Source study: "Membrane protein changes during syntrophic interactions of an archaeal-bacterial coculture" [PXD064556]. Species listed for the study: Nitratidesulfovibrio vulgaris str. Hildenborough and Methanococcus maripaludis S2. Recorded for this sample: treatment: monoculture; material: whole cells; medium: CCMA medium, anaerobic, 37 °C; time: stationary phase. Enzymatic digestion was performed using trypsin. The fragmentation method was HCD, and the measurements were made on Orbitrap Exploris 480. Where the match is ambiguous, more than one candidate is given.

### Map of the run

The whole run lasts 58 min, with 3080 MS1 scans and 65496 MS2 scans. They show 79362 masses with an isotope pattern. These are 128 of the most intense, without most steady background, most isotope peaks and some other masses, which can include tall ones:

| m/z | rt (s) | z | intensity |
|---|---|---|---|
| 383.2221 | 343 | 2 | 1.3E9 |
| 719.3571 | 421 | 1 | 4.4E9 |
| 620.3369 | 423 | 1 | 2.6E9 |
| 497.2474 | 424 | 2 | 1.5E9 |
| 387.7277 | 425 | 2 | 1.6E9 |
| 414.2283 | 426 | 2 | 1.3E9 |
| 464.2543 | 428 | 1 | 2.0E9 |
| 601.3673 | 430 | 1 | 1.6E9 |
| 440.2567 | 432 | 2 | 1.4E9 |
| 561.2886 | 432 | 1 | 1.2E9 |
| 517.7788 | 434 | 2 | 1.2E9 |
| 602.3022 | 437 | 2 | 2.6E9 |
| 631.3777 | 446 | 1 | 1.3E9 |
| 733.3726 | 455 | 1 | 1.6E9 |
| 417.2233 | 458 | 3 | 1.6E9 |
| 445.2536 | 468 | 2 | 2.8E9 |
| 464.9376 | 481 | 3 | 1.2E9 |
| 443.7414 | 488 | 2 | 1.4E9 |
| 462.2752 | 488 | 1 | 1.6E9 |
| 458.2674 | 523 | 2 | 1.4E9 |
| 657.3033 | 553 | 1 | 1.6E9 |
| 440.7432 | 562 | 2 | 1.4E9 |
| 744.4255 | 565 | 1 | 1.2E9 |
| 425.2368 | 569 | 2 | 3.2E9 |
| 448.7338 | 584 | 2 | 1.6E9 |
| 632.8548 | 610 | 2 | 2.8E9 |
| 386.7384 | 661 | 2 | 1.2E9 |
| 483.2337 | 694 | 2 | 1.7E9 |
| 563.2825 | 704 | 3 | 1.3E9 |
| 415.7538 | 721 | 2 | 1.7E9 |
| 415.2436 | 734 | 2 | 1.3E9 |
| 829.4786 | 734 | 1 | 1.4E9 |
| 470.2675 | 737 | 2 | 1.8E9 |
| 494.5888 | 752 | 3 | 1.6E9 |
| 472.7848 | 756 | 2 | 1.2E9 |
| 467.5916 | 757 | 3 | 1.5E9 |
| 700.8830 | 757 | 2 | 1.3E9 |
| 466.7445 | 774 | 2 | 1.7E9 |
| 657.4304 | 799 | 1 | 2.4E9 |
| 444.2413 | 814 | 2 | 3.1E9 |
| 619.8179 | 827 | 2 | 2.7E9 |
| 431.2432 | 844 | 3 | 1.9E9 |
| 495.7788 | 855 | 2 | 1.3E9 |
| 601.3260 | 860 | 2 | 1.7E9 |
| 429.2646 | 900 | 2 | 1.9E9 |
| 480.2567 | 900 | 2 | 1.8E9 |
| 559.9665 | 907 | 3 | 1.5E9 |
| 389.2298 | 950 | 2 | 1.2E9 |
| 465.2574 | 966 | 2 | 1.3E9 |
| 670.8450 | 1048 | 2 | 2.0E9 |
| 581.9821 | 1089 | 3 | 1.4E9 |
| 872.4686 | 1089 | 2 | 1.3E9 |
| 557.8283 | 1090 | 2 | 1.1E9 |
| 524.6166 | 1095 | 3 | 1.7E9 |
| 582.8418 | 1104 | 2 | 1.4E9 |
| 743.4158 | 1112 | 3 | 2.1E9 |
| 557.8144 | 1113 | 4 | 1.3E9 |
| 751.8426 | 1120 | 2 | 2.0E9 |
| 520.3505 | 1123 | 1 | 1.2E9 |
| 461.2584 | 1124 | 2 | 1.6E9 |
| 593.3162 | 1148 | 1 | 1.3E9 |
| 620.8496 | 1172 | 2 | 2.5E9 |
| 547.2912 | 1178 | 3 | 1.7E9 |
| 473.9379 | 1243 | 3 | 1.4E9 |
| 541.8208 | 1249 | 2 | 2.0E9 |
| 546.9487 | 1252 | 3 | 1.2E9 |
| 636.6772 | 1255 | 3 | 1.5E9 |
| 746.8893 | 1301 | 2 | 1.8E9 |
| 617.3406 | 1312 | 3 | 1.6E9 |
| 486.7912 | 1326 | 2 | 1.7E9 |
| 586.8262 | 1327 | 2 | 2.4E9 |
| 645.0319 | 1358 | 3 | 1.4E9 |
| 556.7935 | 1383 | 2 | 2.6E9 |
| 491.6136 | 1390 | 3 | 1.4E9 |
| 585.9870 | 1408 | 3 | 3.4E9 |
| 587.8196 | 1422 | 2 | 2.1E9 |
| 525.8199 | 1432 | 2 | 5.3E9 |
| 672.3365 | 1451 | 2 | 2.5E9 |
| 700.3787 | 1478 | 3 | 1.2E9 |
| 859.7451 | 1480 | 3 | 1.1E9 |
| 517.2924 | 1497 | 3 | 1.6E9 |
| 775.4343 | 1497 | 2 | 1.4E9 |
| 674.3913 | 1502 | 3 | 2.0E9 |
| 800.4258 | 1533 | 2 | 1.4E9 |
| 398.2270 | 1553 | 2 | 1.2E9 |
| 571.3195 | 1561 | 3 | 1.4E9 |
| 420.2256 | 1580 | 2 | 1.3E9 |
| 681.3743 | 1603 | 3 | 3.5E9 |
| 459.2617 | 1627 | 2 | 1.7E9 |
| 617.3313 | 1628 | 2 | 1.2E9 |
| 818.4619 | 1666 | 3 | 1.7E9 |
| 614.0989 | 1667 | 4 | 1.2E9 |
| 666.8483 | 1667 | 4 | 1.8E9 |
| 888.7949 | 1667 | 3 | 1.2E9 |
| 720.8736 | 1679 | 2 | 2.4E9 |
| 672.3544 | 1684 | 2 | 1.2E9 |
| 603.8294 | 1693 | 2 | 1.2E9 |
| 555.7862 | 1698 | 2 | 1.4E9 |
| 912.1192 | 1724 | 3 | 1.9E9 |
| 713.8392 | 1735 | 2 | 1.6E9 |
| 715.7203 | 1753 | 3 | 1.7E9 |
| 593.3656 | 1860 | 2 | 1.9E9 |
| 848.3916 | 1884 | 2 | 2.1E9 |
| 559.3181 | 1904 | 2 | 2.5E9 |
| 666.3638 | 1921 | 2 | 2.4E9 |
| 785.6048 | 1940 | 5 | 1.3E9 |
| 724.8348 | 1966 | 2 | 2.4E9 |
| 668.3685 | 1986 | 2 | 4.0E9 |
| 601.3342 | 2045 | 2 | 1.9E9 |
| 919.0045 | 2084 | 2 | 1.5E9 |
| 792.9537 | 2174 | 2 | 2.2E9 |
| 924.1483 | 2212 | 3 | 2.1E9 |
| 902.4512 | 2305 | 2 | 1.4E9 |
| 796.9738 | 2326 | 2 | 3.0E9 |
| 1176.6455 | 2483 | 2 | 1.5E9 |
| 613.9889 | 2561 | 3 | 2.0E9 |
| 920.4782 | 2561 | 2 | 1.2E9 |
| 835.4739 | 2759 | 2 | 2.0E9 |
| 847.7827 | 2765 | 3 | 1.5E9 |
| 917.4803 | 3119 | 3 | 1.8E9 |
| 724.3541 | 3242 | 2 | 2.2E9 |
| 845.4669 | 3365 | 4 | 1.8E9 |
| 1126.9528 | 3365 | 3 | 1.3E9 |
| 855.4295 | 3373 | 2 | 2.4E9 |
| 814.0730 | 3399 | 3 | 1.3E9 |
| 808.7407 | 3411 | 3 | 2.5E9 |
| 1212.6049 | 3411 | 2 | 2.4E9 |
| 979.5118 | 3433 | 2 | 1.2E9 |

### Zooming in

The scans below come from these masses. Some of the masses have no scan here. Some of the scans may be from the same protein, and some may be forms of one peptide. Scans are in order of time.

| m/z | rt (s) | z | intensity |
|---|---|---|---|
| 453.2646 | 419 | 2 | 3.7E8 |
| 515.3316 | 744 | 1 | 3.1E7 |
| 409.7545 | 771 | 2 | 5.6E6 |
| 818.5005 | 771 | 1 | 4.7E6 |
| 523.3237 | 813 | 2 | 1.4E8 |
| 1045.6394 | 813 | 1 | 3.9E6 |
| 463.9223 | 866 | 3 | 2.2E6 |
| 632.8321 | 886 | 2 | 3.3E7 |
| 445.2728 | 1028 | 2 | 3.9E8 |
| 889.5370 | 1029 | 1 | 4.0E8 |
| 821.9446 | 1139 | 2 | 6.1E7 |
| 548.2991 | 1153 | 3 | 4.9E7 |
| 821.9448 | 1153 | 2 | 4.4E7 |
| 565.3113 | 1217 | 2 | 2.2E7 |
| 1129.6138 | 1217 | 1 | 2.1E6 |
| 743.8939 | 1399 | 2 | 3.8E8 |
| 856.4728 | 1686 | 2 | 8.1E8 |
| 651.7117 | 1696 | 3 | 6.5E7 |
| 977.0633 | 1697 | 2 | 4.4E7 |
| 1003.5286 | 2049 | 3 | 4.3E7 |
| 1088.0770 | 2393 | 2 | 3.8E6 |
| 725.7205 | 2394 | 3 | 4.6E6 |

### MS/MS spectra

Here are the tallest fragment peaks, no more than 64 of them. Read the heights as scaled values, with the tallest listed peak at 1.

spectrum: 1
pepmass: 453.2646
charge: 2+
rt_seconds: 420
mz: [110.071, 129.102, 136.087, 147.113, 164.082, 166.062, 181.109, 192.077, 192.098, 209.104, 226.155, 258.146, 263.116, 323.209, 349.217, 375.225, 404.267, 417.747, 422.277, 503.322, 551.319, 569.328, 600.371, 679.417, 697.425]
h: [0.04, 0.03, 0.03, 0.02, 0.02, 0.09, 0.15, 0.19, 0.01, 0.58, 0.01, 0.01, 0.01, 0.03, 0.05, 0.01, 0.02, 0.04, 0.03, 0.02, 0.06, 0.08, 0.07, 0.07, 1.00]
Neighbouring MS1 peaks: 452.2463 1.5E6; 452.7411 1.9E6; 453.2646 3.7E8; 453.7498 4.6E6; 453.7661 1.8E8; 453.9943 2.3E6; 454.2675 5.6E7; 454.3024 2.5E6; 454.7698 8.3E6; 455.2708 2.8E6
Best candidate: AHPPKVEK [almost certain, 99%]
Peak annotations: immonium H = 110.07; y1-H2O = 129.10; y1 = 147.11; a2 = 181.11; b2 = 209.10; internal-PK = 226.16; y2-H2O = 258.15; internal-PPK = 323.21; y6^2 = 349.22; y3 = 375.23; y7^2 = 417.75; internal-PPKV = 422.28; y4 = 503.32; internal-PPKVE = 551.32; y5 = 600.37; y6-H2O = 679.42; y6 = 697.43

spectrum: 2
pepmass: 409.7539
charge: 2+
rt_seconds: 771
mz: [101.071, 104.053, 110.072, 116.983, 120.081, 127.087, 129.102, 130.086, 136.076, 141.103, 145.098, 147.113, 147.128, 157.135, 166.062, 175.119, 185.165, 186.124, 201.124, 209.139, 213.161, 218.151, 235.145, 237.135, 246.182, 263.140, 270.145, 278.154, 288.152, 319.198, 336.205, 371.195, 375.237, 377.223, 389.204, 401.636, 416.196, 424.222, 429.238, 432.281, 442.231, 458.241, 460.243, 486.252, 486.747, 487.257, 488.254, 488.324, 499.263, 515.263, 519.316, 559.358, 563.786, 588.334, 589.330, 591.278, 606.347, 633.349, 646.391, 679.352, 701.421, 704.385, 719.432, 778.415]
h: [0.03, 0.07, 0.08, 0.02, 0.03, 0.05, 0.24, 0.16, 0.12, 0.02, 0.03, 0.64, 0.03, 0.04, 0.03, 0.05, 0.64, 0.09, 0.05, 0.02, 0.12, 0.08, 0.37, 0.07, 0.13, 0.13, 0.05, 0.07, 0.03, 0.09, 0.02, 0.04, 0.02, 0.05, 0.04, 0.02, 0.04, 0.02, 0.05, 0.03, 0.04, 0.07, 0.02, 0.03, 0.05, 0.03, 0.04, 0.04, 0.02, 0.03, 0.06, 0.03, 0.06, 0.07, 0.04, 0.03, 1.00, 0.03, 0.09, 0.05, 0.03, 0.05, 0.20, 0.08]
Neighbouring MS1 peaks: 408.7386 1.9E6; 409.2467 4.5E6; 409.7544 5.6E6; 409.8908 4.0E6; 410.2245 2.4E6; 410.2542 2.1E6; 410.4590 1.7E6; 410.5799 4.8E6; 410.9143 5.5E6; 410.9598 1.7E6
Best candidate: VISSLTAK [almost certain, 99%]
Peak annotations: y1-H2O = 129.10; y1-NH3 = 130.09; y1 = 147.11; a2 = 185.17; y2-NH3 = 201.12; b2 = 213.16; y2 = 218.15; y3 = 319.20; internal-SSLT = 389.20; y4 = 432.28; y5 = 519.32; y6-H2O = 588.33; y6 = 606.35; y7-H2O = 701.42; y7 = 719.43

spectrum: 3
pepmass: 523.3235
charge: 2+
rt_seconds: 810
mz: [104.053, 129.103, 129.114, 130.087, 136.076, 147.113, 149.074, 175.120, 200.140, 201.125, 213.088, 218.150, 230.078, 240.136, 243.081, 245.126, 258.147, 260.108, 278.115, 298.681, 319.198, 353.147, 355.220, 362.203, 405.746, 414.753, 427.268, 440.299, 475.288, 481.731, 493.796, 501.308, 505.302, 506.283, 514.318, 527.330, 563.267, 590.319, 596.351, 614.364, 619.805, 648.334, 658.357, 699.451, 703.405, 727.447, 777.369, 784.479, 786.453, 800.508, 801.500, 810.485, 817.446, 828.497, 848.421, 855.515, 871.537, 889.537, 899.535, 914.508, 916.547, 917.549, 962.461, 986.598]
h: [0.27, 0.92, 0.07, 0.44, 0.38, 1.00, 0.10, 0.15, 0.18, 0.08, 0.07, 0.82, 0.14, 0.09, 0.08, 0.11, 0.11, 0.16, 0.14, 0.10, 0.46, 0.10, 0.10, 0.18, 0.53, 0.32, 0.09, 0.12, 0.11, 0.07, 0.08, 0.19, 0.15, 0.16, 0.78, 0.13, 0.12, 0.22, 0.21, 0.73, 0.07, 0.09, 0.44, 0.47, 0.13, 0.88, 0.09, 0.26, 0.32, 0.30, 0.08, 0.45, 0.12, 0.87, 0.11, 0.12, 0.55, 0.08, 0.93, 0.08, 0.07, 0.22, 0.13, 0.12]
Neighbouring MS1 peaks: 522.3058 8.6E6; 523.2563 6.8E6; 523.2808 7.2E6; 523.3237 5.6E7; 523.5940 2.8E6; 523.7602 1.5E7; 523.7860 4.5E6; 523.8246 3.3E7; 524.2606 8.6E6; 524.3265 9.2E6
Compared with scan 2, this peptide measures about 227.14 Da heavier. Shared peaks include that scan's y1, y2 and y3. Shifted by that mass: that scan's b2 to 440.30 (b4 here).
Best candidate: RAVISSLTAK [almost certain, 99%]
Peak annotations: y1-H2O = 129.10; a1 = 129.11; y1-NH3 = 130.09; y1 = 147.11; y2-H2O = 200.14; y2-NH3 = 201.13; y2 = 218.15; b6-H2O^2 = 298.68; y3 = 319.20; b7-H2O^2 = 355.22; b8-H2O^2 = 405.75; b8^2 = 414.75; b4 = 440.30; y5-H2O = 501.31; parent-H2O^2 = 514.32; b5 = 527.33; b6-H2O = 596.35; b6 = 614.36; a7 = 699.45; b7 = 727.45; b8-H2O = 810.49; b8 = 828.50; a9 = 871.54; y9 = 889.54; b9 = 899.54
Probable co-eluting peptide: DNNLDISQK/2 at m/z 523.76, with b2 = 230.08; y3 = 362.20; y4 = 475.29; y5 = 590.32; y6 = 703.41; y7 = 817.45

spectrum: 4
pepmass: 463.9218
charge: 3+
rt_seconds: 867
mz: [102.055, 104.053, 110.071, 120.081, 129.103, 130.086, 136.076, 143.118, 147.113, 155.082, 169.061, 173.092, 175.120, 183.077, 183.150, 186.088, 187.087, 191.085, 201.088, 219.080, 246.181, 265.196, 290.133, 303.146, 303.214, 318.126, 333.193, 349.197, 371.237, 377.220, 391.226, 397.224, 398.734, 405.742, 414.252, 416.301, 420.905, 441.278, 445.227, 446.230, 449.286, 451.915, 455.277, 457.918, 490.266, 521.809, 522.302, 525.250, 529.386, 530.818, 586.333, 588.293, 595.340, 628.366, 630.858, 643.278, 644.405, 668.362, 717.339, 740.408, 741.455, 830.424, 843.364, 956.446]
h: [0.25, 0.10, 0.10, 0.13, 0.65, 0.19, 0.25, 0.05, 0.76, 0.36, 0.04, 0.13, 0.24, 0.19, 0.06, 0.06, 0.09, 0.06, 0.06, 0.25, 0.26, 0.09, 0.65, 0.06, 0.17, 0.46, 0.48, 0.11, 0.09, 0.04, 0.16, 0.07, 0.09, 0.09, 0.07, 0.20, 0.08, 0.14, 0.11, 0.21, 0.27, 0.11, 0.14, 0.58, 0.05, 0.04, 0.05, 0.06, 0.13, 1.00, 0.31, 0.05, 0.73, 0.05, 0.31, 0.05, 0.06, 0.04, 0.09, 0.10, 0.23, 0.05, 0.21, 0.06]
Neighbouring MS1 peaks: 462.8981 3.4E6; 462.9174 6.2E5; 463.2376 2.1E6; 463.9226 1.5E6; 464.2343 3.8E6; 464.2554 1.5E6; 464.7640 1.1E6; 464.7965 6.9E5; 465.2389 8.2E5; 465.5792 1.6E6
Best candidate: EAEYRPDLIKR [almost certain, 99%]
Peak annotations: a1 = 102.06; immonium Y = 136.08; a2 = 173.09; y1 = 175.12; b2-H2O = 183.08; b2 = 201.09; y4^2 = 265.20; y2 = 303.21; y6^2 = 371.24; y3 = 416.30; y10^3 = 420.91; y7^2 = 449.29; parent-H2O^3 = 457.92; y8-H2O^2 = 521.81; y8-NH3^2 = 522.30; y4 = 529.39; y8^2 = 530.82; y9-H2O^2 = 586.33; y9^2 = 595.34; y10^2 = 630.86; y5 = 644.41; b7-H2O = 843.36; b8-H2O = 956.45

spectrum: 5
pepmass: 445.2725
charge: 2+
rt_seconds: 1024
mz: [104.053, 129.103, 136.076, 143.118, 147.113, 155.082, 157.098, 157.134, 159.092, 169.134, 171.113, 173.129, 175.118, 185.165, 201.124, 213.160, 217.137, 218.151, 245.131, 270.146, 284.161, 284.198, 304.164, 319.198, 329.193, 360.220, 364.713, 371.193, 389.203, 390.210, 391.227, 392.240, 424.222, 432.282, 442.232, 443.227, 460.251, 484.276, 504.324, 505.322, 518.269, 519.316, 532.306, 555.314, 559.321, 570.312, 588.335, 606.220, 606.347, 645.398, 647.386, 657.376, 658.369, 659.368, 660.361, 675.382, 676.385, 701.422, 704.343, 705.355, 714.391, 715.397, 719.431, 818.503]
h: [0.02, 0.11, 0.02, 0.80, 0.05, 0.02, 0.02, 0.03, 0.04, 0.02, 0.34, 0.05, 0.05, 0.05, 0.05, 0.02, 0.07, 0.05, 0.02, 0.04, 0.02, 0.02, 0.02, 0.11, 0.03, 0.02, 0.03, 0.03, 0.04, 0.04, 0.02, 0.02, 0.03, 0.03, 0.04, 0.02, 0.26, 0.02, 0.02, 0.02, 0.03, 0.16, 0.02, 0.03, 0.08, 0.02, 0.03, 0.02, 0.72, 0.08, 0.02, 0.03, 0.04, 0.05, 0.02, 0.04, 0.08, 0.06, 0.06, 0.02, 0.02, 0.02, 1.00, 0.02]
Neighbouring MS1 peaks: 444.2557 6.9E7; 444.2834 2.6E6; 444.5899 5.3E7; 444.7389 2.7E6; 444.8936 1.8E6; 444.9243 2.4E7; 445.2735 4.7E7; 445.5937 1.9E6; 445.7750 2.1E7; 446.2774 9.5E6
Compared with scan 2, the neutral mass is about 71.04 Da heavier. Shared peaks include scan 2's y1, y2, y3, y4, y5, y6 and y7. Moved by the same mass: scan 2's b2 to 284.20 (b3 here).
Best candidate: AVISSLTAK [almost certain, 99%]
Peak annotations: y1-H2O = 129.10; a2 = 143.12; y1 = 147.11; b2 = 171.11; internal-VI-CO = 185.17; y2-NH3 = 201.12; internal-VI = 213.16; y2 = 218.15; b3 = 284.20; y3 = 319.20; y7^2 = 360.22; internal-SSLT = 389.20; y4 = 432.28; y5 = 519.32; y6-H2O = 588.34; y6 = 606.35; y7-H2O = 701.42; y7 = 719.43; y8 = 818.50

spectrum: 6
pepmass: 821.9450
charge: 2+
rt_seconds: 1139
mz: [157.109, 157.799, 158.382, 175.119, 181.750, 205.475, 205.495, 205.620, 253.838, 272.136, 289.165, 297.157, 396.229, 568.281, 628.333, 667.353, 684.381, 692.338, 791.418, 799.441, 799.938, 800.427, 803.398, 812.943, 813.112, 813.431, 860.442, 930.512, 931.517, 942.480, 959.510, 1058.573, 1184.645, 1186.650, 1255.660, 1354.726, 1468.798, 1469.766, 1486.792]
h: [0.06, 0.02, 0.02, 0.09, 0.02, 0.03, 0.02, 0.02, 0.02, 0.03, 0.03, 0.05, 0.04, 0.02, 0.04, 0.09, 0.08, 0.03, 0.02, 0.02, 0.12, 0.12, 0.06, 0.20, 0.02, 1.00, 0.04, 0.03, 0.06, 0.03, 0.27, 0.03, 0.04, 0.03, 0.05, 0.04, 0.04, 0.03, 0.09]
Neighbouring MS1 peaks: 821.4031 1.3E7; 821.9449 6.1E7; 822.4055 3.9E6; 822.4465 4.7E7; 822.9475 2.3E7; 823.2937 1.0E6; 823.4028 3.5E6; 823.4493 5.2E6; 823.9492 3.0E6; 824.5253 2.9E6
Best candidate: RTAQGAGAFVPQAVGGR [almost certain, 99%]
Peak annotations: y1-H2O = 157.11; y1 = 175.12; y3-NH3 = 272.14; y3 = 289.17; internal-PQA = 297.16; b6-NH3 = 568.28; b13^2 = 628.33; y7-NH3 = 667.35; y7 = 684.38; parent-H2O^2 = 812.94; parent-NH3^2 = 813.43; b9 = 860.44; y9 = 930.51; a10 = 931.52; b10-NH3 = 942.48; b10 = 959.51; y11 = 1058.57; b13 = 1255.66; b14 = 1354.73; y16-NH3 = 1469.77; y16 = 1486.79

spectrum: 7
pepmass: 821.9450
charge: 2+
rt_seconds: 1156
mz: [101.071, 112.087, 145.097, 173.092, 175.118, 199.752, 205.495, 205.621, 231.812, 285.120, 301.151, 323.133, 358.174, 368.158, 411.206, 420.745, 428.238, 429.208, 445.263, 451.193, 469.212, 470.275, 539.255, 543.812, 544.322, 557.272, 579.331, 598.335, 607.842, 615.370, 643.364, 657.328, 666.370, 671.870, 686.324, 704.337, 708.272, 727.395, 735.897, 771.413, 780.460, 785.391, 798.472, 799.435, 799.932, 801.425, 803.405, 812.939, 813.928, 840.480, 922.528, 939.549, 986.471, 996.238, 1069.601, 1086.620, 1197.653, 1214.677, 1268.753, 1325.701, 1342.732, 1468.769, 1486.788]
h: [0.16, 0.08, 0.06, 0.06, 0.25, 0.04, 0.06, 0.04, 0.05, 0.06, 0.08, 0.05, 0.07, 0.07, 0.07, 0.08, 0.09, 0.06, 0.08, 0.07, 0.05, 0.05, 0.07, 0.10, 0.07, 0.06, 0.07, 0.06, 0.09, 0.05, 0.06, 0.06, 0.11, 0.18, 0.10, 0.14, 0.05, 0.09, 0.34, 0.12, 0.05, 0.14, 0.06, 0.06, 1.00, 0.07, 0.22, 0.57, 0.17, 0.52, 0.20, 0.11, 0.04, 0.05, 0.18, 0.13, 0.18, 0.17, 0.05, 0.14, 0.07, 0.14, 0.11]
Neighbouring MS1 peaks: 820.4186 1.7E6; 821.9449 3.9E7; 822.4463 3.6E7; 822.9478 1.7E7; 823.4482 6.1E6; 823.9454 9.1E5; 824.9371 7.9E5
Best candidate: TAQGAGAFVPQAVGGRR [almost certain, 99%]
Peak annotations: immonium Q = 101.07; immonium R-NH3 = 112.09; a2 = 145.10; b2 = 173.09; y1 = 175.12; b3 = 301.15; b4 = 358.17; y8^2 = 420.75; y4-NH3 = 428.24; b5 = 429.21; y4 = 445.26; y9^2 = 470.28; b7-H2O = 539.26; y10^2 = 543.81; b7 = 557.27; y11^2 = 579.33; y6-NH3 = 598.34; y12^2 = 607.84; y6 = 615.37; y13^2 = 643.36; y14^2 = 671.87; b8-H2O = 686.32; b8 = 704.34; y15-NH3^2 = 727.40; y15^2 = 735.90; y16^2 = 771.41; b9-H2O = 785.39; b9 = 803.41; parent-H2O^2 = 812.94; y8 = 840.48; y9-NH3 = 922.53; y9 = 939.55; y10-NH3 = 1069.60; y10 = 1086.62; y12-NH3 = 1197.65; y12 = 1214.68; y14-NH3 = 1325.70; y14 = 1342.73; b16 = 1468.77

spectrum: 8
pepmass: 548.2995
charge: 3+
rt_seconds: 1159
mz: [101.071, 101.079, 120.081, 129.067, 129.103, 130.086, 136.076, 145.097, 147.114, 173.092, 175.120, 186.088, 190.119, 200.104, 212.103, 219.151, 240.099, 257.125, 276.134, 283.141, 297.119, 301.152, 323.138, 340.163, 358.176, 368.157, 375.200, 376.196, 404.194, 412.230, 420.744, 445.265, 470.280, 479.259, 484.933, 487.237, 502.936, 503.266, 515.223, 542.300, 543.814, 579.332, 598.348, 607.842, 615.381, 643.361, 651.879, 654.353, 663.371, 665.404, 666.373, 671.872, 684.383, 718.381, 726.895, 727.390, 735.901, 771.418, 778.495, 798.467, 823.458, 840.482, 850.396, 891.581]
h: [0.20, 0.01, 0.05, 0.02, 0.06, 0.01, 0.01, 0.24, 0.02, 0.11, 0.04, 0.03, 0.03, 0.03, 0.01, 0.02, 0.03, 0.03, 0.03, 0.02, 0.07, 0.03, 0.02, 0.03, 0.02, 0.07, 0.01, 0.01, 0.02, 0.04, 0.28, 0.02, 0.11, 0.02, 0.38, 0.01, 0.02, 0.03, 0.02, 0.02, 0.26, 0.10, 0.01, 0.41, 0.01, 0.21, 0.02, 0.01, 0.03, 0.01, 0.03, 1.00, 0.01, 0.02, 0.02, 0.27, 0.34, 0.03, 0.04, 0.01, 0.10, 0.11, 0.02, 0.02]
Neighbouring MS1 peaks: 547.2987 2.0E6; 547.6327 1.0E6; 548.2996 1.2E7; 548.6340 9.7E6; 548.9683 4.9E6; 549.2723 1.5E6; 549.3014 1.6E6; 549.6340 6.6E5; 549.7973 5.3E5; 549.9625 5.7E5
The same neutral mass as scan 7, in a different charge state and at about the same time. Shared peaks include that scan's y9^2, y10^2, y11^2, y12^2, y13^2, y14^2, y15^2 and y16^2.
Best candidate: TAQGAGAFVPQAVGGRR [almost certain, 99%]
Peak annotations: immonium Q = 101.07; immonium F = 120.08; internal-GA = 129.07; a2 = 145.10; b2 = 173.09; y1 = 175.12; internal-QG = 186.09; internal-AQ = 200.10; internal-AQG = 257.13; internal-GAF = 276.13; b3-H2O = 283.14; b3 = 301.15; b4-H2O = 340.16; b4 = 358.18; internal-GAFV = 375.20; y8-NH3^2 = 412.23; y8^2 = 420.74; y4 = 445.27; y9^2 = 470.28; parent-H2O^3 = 542.30; y10^2 = 543.81; y11^2 = 579.33; y6-NH3 = 598.35; y12^2 = 607.84; y13^2 = 643.36; y14^2 = 671.87; y15-NH3^2 = 727.39; y15^2 = 735.90; y16^2 = 771.42; y8-NH3 = 823.46; y8 = 840.48

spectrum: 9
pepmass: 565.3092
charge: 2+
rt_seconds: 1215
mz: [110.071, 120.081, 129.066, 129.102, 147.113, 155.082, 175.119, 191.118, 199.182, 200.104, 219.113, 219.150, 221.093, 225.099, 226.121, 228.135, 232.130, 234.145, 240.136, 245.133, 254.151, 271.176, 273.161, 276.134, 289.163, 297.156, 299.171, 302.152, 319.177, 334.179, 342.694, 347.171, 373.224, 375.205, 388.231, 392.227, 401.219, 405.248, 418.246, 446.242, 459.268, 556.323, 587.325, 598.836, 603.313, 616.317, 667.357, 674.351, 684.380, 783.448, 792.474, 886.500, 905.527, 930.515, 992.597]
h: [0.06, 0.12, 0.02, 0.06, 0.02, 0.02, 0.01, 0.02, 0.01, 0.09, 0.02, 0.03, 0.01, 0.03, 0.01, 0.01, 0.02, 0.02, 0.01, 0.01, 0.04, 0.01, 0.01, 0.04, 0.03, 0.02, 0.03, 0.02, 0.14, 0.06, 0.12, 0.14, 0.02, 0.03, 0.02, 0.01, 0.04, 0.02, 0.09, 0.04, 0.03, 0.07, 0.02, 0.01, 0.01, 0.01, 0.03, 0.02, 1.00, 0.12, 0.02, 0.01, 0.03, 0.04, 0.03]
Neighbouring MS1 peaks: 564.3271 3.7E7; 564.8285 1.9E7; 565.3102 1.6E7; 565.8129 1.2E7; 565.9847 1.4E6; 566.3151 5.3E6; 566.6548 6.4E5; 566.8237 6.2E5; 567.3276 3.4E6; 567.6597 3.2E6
Compared with scan 6, the neutral mass is about 513.27 Da lighter. The peaks in common include that scan's y1, y3, y7 and y9. Moved by the same mass: scan 6's b9 to 347.17 (b4 here), b10 to 446.24 (b5 here).
Best candidate: AGAFVPQAVGGR [almost certain, 99%]
Peak annotations: immonium F = 120.08; b2 = 129.07; y1 = 175.12; internal-AF-CO = 191.12; b3 = 200.10; internal-AF = 219.11; internal-PQ = 226.12; internal-AVG = 228.14; internal-GAF = 276.13; y3 = 289.16; internal-PQA = 297.16; internal-QAV = 299.17; a4 = 319.18; y7-NH3^2 = 334.18; y7^2 = 342.69; b4 = 347.17; internal-GAFV = 375.21; y4 = 388.23; y8^2 = 392.23; a5 = 418.25; b5 = 446.24; y5 = 459.27; y6 = 587.33; y7-NH3 = 667.36; y7 = 684.38; y8 = 783.45; y9 = 930.52

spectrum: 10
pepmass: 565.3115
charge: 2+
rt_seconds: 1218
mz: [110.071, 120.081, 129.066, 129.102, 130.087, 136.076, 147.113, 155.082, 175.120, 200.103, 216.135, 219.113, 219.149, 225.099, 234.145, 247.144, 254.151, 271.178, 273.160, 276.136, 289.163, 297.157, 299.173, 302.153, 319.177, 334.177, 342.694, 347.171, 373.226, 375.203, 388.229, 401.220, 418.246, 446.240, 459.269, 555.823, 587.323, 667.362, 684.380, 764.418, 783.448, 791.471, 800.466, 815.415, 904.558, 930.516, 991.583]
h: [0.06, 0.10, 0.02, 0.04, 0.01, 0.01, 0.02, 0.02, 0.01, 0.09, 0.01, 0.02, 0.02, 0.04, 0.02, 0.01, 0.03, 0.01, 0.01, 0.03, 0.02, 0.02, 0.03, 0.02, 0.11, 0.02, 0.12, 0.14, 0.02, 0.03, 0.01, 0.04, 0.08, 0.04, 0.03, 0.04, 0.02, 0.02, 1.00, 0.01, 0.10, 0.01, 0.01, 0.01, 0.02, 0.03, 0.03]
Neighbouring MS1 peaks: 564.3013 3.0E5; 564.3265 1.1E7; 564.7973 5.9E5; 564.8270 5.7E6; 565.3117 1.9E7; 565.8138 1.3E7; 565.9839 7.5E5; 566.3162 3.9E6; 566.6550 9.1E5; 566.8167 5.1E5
The same precursor as scan 9 and at about the same time. Recurring here: scan 9's y3, y4, y5, y6, y7, y7^2, y8 and y9.
Best candidate: AGAFVPQAVGGR [almost certain, 99%]
Peak annotations: immonium F = 120.08; b2 = 129.07; y1 = 175.12; b3 = 200.10; internal-AF = 219.11; internal-FV-CO = 219.15; internal-FV = 247.14; internal-GAF = 276.14; y3 = 289.16; internal-PQA = 297.16; internal-QAV = 299.17; a4 = 319.18; y7-NH3^2 = 334.18; y7^2 = 342.69; b4 = 347.17; internal-GAFV = 375.20; y4 = 388.23; a5 = 418.25; b5 = 446.24; y5 = 459.27; y6 = 587.32; y7 = 684.38; y8 = 783.45; y9 = 930.52

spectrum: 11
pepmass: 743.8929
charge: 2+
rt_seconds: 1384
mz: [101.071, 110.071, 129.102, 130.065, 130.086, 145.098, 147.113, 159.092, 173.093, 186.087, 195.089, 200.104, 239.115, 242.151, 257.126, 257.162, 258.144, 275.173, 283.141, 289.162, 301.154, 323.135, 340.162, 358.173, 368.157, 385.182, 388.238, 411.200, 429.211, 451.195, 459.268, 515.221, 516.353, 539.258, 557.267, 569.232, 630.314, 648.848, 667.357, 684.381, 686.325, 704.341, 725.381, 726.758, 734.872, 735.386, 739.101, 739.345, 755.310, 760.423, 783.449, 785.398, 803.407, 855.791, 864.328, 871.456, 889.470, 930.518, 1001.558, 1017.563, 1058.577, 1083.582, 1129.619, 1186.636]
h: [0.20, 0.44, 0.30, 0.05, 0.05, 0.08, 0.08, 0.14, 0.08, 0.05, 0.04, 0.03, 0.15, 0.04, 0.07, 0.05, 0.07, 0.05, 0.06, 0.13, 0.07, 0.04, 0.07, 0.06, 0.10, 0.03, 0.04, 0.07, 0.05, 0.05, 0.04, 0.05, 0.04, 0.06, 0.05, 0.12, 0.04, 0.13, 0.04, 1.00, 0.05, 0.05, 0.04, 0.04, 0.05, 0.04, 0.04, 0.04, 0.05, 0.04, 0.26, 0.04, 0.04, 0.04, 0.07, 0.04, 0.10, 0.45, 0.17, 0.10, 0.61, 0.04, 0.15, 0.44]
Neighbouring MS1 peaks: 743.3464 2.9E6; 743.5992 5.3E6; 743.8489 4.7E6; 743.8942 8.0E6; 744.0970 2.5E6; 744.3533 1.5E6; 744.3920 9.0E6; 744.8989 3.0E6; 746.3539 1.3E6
Relative to scan 6, the neutral mass is about 156.10 Da lighter. Shared peaks include that scan's y3, y7, y9 and y11. Moved by the same mass: scan 6's b9 to 704.34 (b8 here), b10 to 803.41 (b9 here).
Best candidate: TAQGAGAFVPQAVGGR [almost certain, 99%]
Peak annotations: immonium Q = 101.07; a2 = 145.10; b2 = 173.09; internal-QG = 186.09; internal-AQ = 200.10; internal-AQG = 257.13; b3-H2O = 283.14; y3 = 289.16; b3 = 301.15; b4-H2O = 340.16; b4 = 358.17; b5-H2O = 411.20; b5 = 429.21; y5 = 459.27; b7-H2O = 539.26; b7 = 557.27; y7-NH3 = 667.36; y7 = 684.38; b8-H2O = 686.33; b8 = 704.34; parent-NH3^2 = 735.39; y8 = 783.45; b9-H2O = 785.40; b9 = 803.41; y9 = 930.52; y10 = 1001.56; y11 = 1058.58; y12 = 1129.62; y13 = 1186.64

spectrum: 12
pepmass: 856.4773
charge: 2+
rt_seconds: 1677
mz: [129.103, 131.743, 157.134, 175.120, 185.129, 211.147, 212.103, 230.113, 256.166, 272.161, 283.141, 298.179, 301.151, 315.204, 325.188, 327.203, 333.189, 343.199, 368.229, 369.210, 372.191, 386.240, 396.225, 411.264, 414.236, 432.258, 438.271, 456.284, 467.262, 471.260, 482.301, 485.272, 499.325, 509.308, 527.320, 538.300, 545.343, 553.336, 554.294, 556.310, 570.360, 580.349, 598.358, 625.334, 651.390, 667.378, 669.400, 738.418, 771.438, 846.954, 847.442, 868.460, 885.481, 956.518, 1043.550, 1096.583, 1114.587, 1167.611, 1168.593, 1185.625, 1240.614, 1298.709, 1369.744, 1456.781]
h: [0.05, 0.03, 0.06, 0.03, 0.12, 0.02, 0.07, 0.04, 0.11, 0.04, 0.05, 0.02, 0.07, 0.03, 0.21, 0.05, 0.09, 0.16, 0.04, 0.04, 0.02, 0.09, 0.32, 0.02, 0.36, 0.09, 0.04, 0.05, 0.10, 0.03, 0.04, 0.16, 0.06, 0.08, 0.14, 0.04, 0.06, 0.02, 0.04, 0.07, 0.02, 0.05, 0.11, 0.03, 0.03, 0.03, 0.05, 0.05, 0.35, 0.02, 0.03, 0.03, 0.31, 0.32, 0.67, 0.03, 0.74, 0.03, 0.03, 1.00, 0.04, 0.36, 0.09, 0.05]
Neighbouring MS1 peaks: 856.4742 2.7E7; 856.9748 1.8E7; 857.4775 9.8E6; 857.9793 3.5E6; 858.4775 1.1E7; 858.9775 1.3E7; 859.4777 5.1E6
Best candidate: ALASAIAASANPEIVSAR [almost certain, 99%]
Peak annotations: a2 = 157.13; y1 = 175.12; b2 = 185.13; internal-NP = 212.10; internal-ASA = 230.11; b3 = 256.17; internal-LAS = 272.16; internal-ANP = 283.14; internal-AASA = 301.15; a4 = 315.20; b4-H2O = 325.19; internal-AIAA = 327.20; y3 = 333.19; b4 = 343.20; a5 = 386.24; b5-H2O = 396.23; b5 = 414.24; y4 = 432.26; a6 = 499.33; b6-H2O = 509.31; b6 = 527.32; y5 = 545.34; a7 = 570.36; b7-H2O = 580.35; b7 = 598.36; b8-H2O = 651.39; b8 = 669.40; b9-H2O = 738.42; y7 = 771.44; y8-NH3 = 868.46; y8 = 885.48; y9 = 956.52; y10 = 1043.55; y11-H2O = 1096.58; y11 = 1114.59; b13 = 1167.61; y12-NH3 = 1168.59; y12 = 1185.63; y13 = 1298.71; y14 = 1369.74; y15 = 1456.78

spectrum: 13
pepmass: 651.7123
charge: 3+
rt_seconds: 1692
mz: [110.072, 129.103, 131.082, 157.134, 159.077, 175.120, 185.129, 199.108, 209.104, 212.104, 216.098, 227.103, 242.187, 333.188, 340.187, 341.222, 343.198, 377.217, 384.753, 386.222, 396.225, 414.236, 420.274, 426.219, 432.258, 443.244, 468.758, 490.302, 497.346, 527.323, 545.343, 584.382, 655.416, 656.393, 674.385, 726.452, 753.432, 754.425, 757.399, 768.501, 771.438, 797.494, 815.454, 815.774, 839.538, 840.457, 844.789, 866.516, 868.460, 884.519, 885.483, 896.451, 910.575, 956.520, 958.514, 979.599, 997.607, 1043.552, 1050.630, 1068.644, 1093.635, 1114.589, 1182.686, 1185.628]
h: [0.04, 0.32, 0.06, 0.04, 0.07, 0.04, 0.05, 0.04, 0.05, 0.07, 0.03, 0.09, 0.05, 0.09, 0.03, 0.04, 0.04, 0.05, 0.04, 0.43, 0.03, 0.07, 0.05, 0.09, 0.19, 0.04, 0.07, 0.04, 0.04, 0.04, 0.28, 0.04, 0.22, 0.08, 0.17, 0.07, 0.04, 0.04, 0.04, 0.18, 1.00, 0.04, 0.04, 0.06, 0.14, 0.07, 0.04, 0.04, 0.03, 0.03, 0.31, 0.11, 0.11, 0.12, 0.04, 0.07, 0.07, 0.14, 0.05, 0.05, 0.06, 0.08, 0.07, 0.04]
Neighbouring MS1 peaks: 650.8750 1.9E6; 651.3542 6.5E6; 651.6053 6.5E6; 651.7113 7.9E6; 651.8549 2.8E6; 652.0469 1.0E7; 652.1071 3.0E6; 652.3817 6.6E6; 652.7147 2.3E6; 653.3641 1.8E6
Compared with scan 12, the neutral mass is about 241.18 Da heavier. Recurring here: scan 12's y4, y5, y7, y8, y9, y10, y11 and y12. Moved by the same mass: that scan's b3 to 497.35 (b5 here), b4 to 584.38 (b6 here), b5 to 655.42 (b7 here), b6 to 768.50 (b8 here), b7 to 839.54 (b9 here).
Best candidate: LKALASAIAASANPEIVSAR [almost certain, 98%]
Peak annotations: internal-AS-CO = 131.08; internal-AL-CO = 157.13; internal-AS = 159.08; y1 = 175.12; internal-AL = 185.13; internal-PE-CO = 199.11; internal-NP = 212.10; internal-PE = 227.10; b2 = 242.19; y3 = 333.19; internal-PEI = 340.19; internal-ALAS = 343.20; y7-H2O^2 = 377.22; b8^2 = 384.75; y7^2 = 386.22; b9^2 = 420.27; y4 = 432.26; y8^2 = 443.24; b11-H2O^2 = 490.30; b5 = 497.35; y5 = 545.34; b6 = 584.38; b7 = 655.42; y6 = 674.39; y7-H2O = 753.43; b8 = 768.50; y7 = 771.44; b9 = 839.54; y8-NH3 = 868.46; y8 = 885.48; b10 = 910.58; y9 = 956.52; b11-H2O = 979.60; b11 = 997.61; y10 = 1043.55; b12-H2O = 1050.63; b12 = 1068.64; y11 = 1114.59; b13 = 1182.69; y12 = 1185.63

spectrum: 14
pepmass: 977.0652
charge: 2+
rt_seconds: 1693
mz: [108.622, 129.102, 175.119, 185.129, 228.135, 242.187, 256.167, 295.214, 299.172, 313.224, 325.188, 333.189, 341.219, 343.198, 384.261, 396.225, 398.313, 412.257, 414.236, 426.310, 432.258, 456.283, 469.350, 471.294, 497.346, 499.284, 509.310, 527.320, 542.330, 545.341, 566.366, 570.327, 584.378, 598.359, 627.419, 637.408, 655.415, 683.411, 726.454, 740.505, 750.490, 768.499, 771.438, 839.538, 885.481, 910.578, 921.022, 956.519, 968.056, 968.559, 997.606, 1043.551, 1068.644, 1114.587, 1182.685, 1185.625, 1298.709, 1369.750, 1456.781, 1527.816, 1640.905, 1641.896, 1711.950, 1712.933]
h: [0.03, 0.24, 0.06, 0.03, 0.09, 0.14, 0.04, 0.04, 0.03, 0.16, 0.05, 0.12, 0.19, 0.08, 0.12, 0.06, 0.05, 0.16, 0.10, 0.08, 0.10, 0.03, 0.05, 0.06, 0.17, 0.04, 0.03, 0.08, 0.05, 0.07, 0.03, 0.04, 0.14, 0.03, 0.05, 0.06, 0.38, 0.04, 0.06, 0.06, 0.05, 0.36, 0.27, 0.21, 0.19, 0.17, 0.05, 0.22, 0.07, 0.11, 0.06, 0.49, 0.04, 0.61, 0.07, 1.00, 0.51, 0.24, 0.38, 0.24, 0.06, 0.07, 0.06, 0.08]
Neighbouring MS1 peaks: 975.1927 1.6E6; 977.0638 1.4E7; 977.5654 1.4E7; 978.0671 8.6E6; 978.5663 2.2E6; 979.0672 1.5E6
The same neutral mass as scan 13, in a different charge state and at about the same time. The peaks in common include that scan's y4, y5, y7, y8, y9, y10, y11 and y12.
Best candidate: LKALASAIAASANPEIVSAR [almost certain, 99%]
Peak annotations: y1 = 175.12; internal-AL = 185.13; b2 = 242.19; internal-ALA = 256.17; b3-H2O = 295.21; b3 = 313.22; y3 = 333.19; internal-ALAS = 343.20; internal-KALA = 384.26; a4 = 398.31; b4 = 426.31; y4 = 432.26; a5 = 469.35; b5 = 497.35; y5 = 545.34; b6-H2O = 566.37; b6 = 584.38; a7 = 627.42; b7-H2O = 637.41; b7 = 655.42; a8 = 740.51; b8-H2O = 750.49; b8 = 768.50; y7 = 771.44; b9 = 839.54; y8 = 885.48; b10 = 910.58; y9 = 956.52; parent-H2O^2 = 968.06; parent-H2O^2 13C = 968.56; b11 = 997.61; y10 = 1043.55; b12 = 1068.64; y11 = 1114.59; b13 = 1182.69; y12 = 1185.63; y13 = 1298.71; y14 = 1369.75; y15 = 1456.78; y16 = 1527.82; y17 = 1640.91; y17 13C = 1641.90; y18 = 1711.95

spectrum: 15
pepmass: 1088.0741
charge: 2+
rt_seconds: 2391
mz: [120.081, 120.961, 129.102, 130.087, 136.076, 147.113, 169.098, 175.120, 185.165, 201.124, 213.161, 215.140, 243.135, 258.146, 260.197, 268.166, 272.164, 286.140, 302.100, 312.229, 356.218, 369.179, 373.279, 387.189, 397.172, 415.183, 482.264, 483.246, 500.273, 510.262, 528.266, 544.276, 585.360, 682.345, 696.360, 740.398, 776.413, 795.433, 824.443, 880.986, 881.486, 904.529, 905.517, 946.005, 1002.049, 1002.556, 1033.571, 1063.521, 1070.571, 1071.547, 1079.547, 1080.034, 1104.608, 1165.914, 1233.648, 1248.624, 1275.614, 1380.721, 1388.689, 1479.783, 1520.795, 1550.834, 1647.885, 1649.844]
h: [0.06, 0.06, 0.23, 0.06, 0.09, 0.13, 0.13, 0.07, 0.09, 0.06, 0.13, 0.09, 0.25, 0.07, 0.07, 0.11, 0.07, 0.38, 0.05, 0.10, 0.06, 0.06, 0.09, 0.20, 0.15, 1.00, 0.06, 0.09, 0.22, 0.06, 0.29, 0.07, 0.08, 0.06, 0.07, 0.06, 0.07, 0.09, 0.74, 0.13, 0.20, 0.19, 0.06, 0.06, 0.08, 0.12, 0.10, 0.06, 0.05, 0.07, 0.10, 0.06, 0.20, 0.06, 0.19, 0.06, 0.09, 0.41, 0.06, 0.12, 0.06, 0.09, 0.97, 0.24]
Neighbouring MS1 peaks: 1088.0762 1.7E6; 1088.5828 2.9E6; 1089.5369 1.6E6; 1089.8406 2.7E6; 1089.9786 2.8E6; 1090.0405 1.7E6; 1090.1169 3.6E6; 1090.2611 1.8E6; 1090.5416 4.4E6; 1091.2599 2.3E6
Best candidate: GDIELPAVFEAEYRPDLIK [almost certain, 99%]
Peak annotations: immonium F = 120.08; y1-H2O = 129.10; y1-NH3 = 130.09; immonium Y = 136.08; y1 = 147.11; internal-PA = 169.10; internal-IE-CO = 215.14; internal-IE = 243.14; a3 = 258.15; y2 = 260.20; internal-PAV = 268.17; b3 = 286.14; internal-IEL = 356.22; y3 = 373.28; a4 = 387.19; b4-H2O = 397.17; b4 = 415.18; a5 = 500.27; b5-H2O = 510.26; b5 = 528.27; internal-PAVFE = 544.28; y5 = 585.36; y11-NH3^2 = 682.35; b7 = 696.36; y12^2 = 740.40; b8 = 795.43; y14^2 = 824.44; y15^2 = 880.99; y15^2 13C = 881.49; y7 = 904.53; y17^2 = 1002.05; y17^2 13C = 1002.56; y8 = 1033.57; b10 = 1071.55; parent-NH3^2 = 1079.55; y9 = 1104.61; y10 = 1233.65; y11 = 1380.72; y12 = 1479.78; y13 = 1550.83; y14 = 1647.89

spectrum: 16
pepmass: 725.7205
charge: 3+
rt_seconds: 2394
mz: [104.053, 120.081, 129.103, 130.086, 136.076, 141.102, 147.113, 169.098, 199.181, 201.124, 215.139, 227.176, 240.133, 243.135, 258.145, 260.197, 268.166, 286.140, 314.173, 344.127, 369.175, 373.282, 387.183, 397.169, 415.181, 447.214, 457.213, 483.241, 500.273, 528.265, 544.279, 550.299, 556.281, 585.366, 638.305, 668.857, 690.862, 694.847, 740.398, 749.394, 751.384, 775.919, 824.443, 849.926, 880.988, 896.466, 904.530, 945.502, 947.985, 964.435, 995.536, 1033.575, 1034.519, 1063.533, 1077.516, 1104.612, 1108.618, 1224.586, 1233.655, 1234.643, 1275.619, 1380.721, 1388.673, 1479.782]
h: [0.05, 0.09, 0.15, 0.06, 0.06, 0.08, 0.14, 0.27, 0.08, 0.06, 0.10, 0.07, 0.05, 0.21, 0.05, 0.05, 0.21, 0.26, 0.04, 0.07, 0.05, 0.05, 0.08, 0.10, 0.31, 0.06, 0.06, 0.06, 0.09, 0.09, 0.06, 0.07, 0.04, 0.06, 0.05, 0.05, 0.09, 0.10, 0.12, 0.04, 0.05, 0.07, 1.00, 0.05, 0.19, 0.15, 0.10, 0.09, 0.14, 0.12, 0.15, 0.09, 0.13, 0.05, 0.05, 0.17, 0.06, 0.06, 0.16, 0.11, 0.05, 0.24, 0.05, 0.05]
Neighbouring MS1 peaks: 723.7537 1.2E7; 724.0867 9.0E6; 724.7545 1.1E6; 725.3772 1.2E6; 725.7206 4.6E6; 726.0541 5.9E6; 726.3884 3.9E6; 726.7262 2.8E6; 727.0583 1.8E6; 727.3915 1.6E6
The same neutral mass as scan 15, in a different charge state and at about the same time. Recurring here: scan 15's y8, y9, y10, y11, y12, y12^2, y14^2 and y15^2.
Best candidate: GDIELPAVFEAEYRPDLIK [almost certain, 99%]
Peak annotations: immonium F = 120.08; y1-H2O = 129.10; y1-NH3 = 130.09; immonium Y = 136.08; internal-PA-CO = 141.10; y1 = 147.11; internal-PA = 169.10; internal-LI-CO = 199.18; internal-IE-CO = 215.14; internal-LI = 227.18; internal-IE = 243.14; a3 = 258.15; y2 = 260.20; internal-PAV = 268.17; b3 = 286.14; y3 = 373.28; b4-H2O = 397.17; b4 = 415.18; a5 = 500.27; b5 = 528.27; internal-PAVFE = 544.28; y5 = 585.37; y11^2 = 690.86; y12^2 = 740.40; y13^2 = 775.92; y14^2 = 824.44; y15^2 = 880.99; y7 = 904.53; y16^2 = 945.50; y8 = 1033.58; y9 = 1104.61; y10 = 1233.66; y11 = 1380.72; y12 = 1479.78

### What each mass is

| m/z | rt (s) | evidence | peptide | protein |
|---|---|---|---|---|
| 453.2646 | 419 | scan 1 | AHPPKVEK | rpl4 |
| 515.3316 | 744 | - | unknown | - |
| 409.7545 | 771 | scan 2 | VISSLTAK | rpl4 |
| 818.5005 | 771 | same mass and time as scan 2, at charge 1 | VISSLTAK | rpl4 |
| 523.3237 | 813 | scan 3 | RAVISSLTAK | rpl4 |
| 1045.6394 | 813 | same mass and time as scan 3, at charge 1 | RAVISSLTAK | rpl4 |
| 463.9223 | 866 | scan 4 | EAEYRPDLIKR | rpl4 |
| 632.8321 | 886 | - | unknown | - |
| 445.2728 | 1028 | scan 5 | AVISSLTAK | rpl4 |
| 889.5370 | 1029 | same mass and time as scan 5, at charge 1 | AVISSLTAK | rpl4 |
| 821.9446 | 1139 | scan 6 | RTAQGAGAFVPQAVGGR | rpl4 |
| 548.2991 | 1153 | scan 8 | TAQGAGAFVPQAVGGRR | rpl4 |
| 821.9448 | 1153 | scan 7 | TAQGAGAFVPQAVGGRR | rpl4 |
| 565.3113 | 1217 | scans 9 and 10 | AGAFVPQAVGGR | rpl4 |
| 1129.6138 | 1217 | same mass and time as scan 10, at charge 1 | AGAFVPQAVGGR | rpl4 |
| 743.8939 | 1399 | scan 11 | TAQGAGAFVPQAVGGR | rpl4 |
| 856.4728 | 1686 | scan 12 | ALASAIAASANPEIVSAR | rpl4 |
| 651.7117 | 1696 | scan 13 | LKALASAIAASANPEIVSAR | rpl4 |
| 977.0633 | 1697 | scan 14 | LKALASAIAASANPEIVSAR | rpl4 |
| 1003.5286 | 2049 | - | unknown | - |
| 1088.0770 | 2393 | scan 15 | GDIELPAVFEAEYRPDLIK | rpl4 |
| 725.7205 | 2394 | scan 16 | GDIELPAVFEAEYRPDLIK | rpl4 |

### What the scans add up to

- Scans 1, 2, 3, 4, 5, 6, 7, 8, 9, 10, 11, 12, 13, 14, 15 and 16: 12 peptides of Large ribosomal subunit protein uL4 (rpl4, P60846). These scans cover residues 14-42, 72-97 and 109-128 of its 252 residues.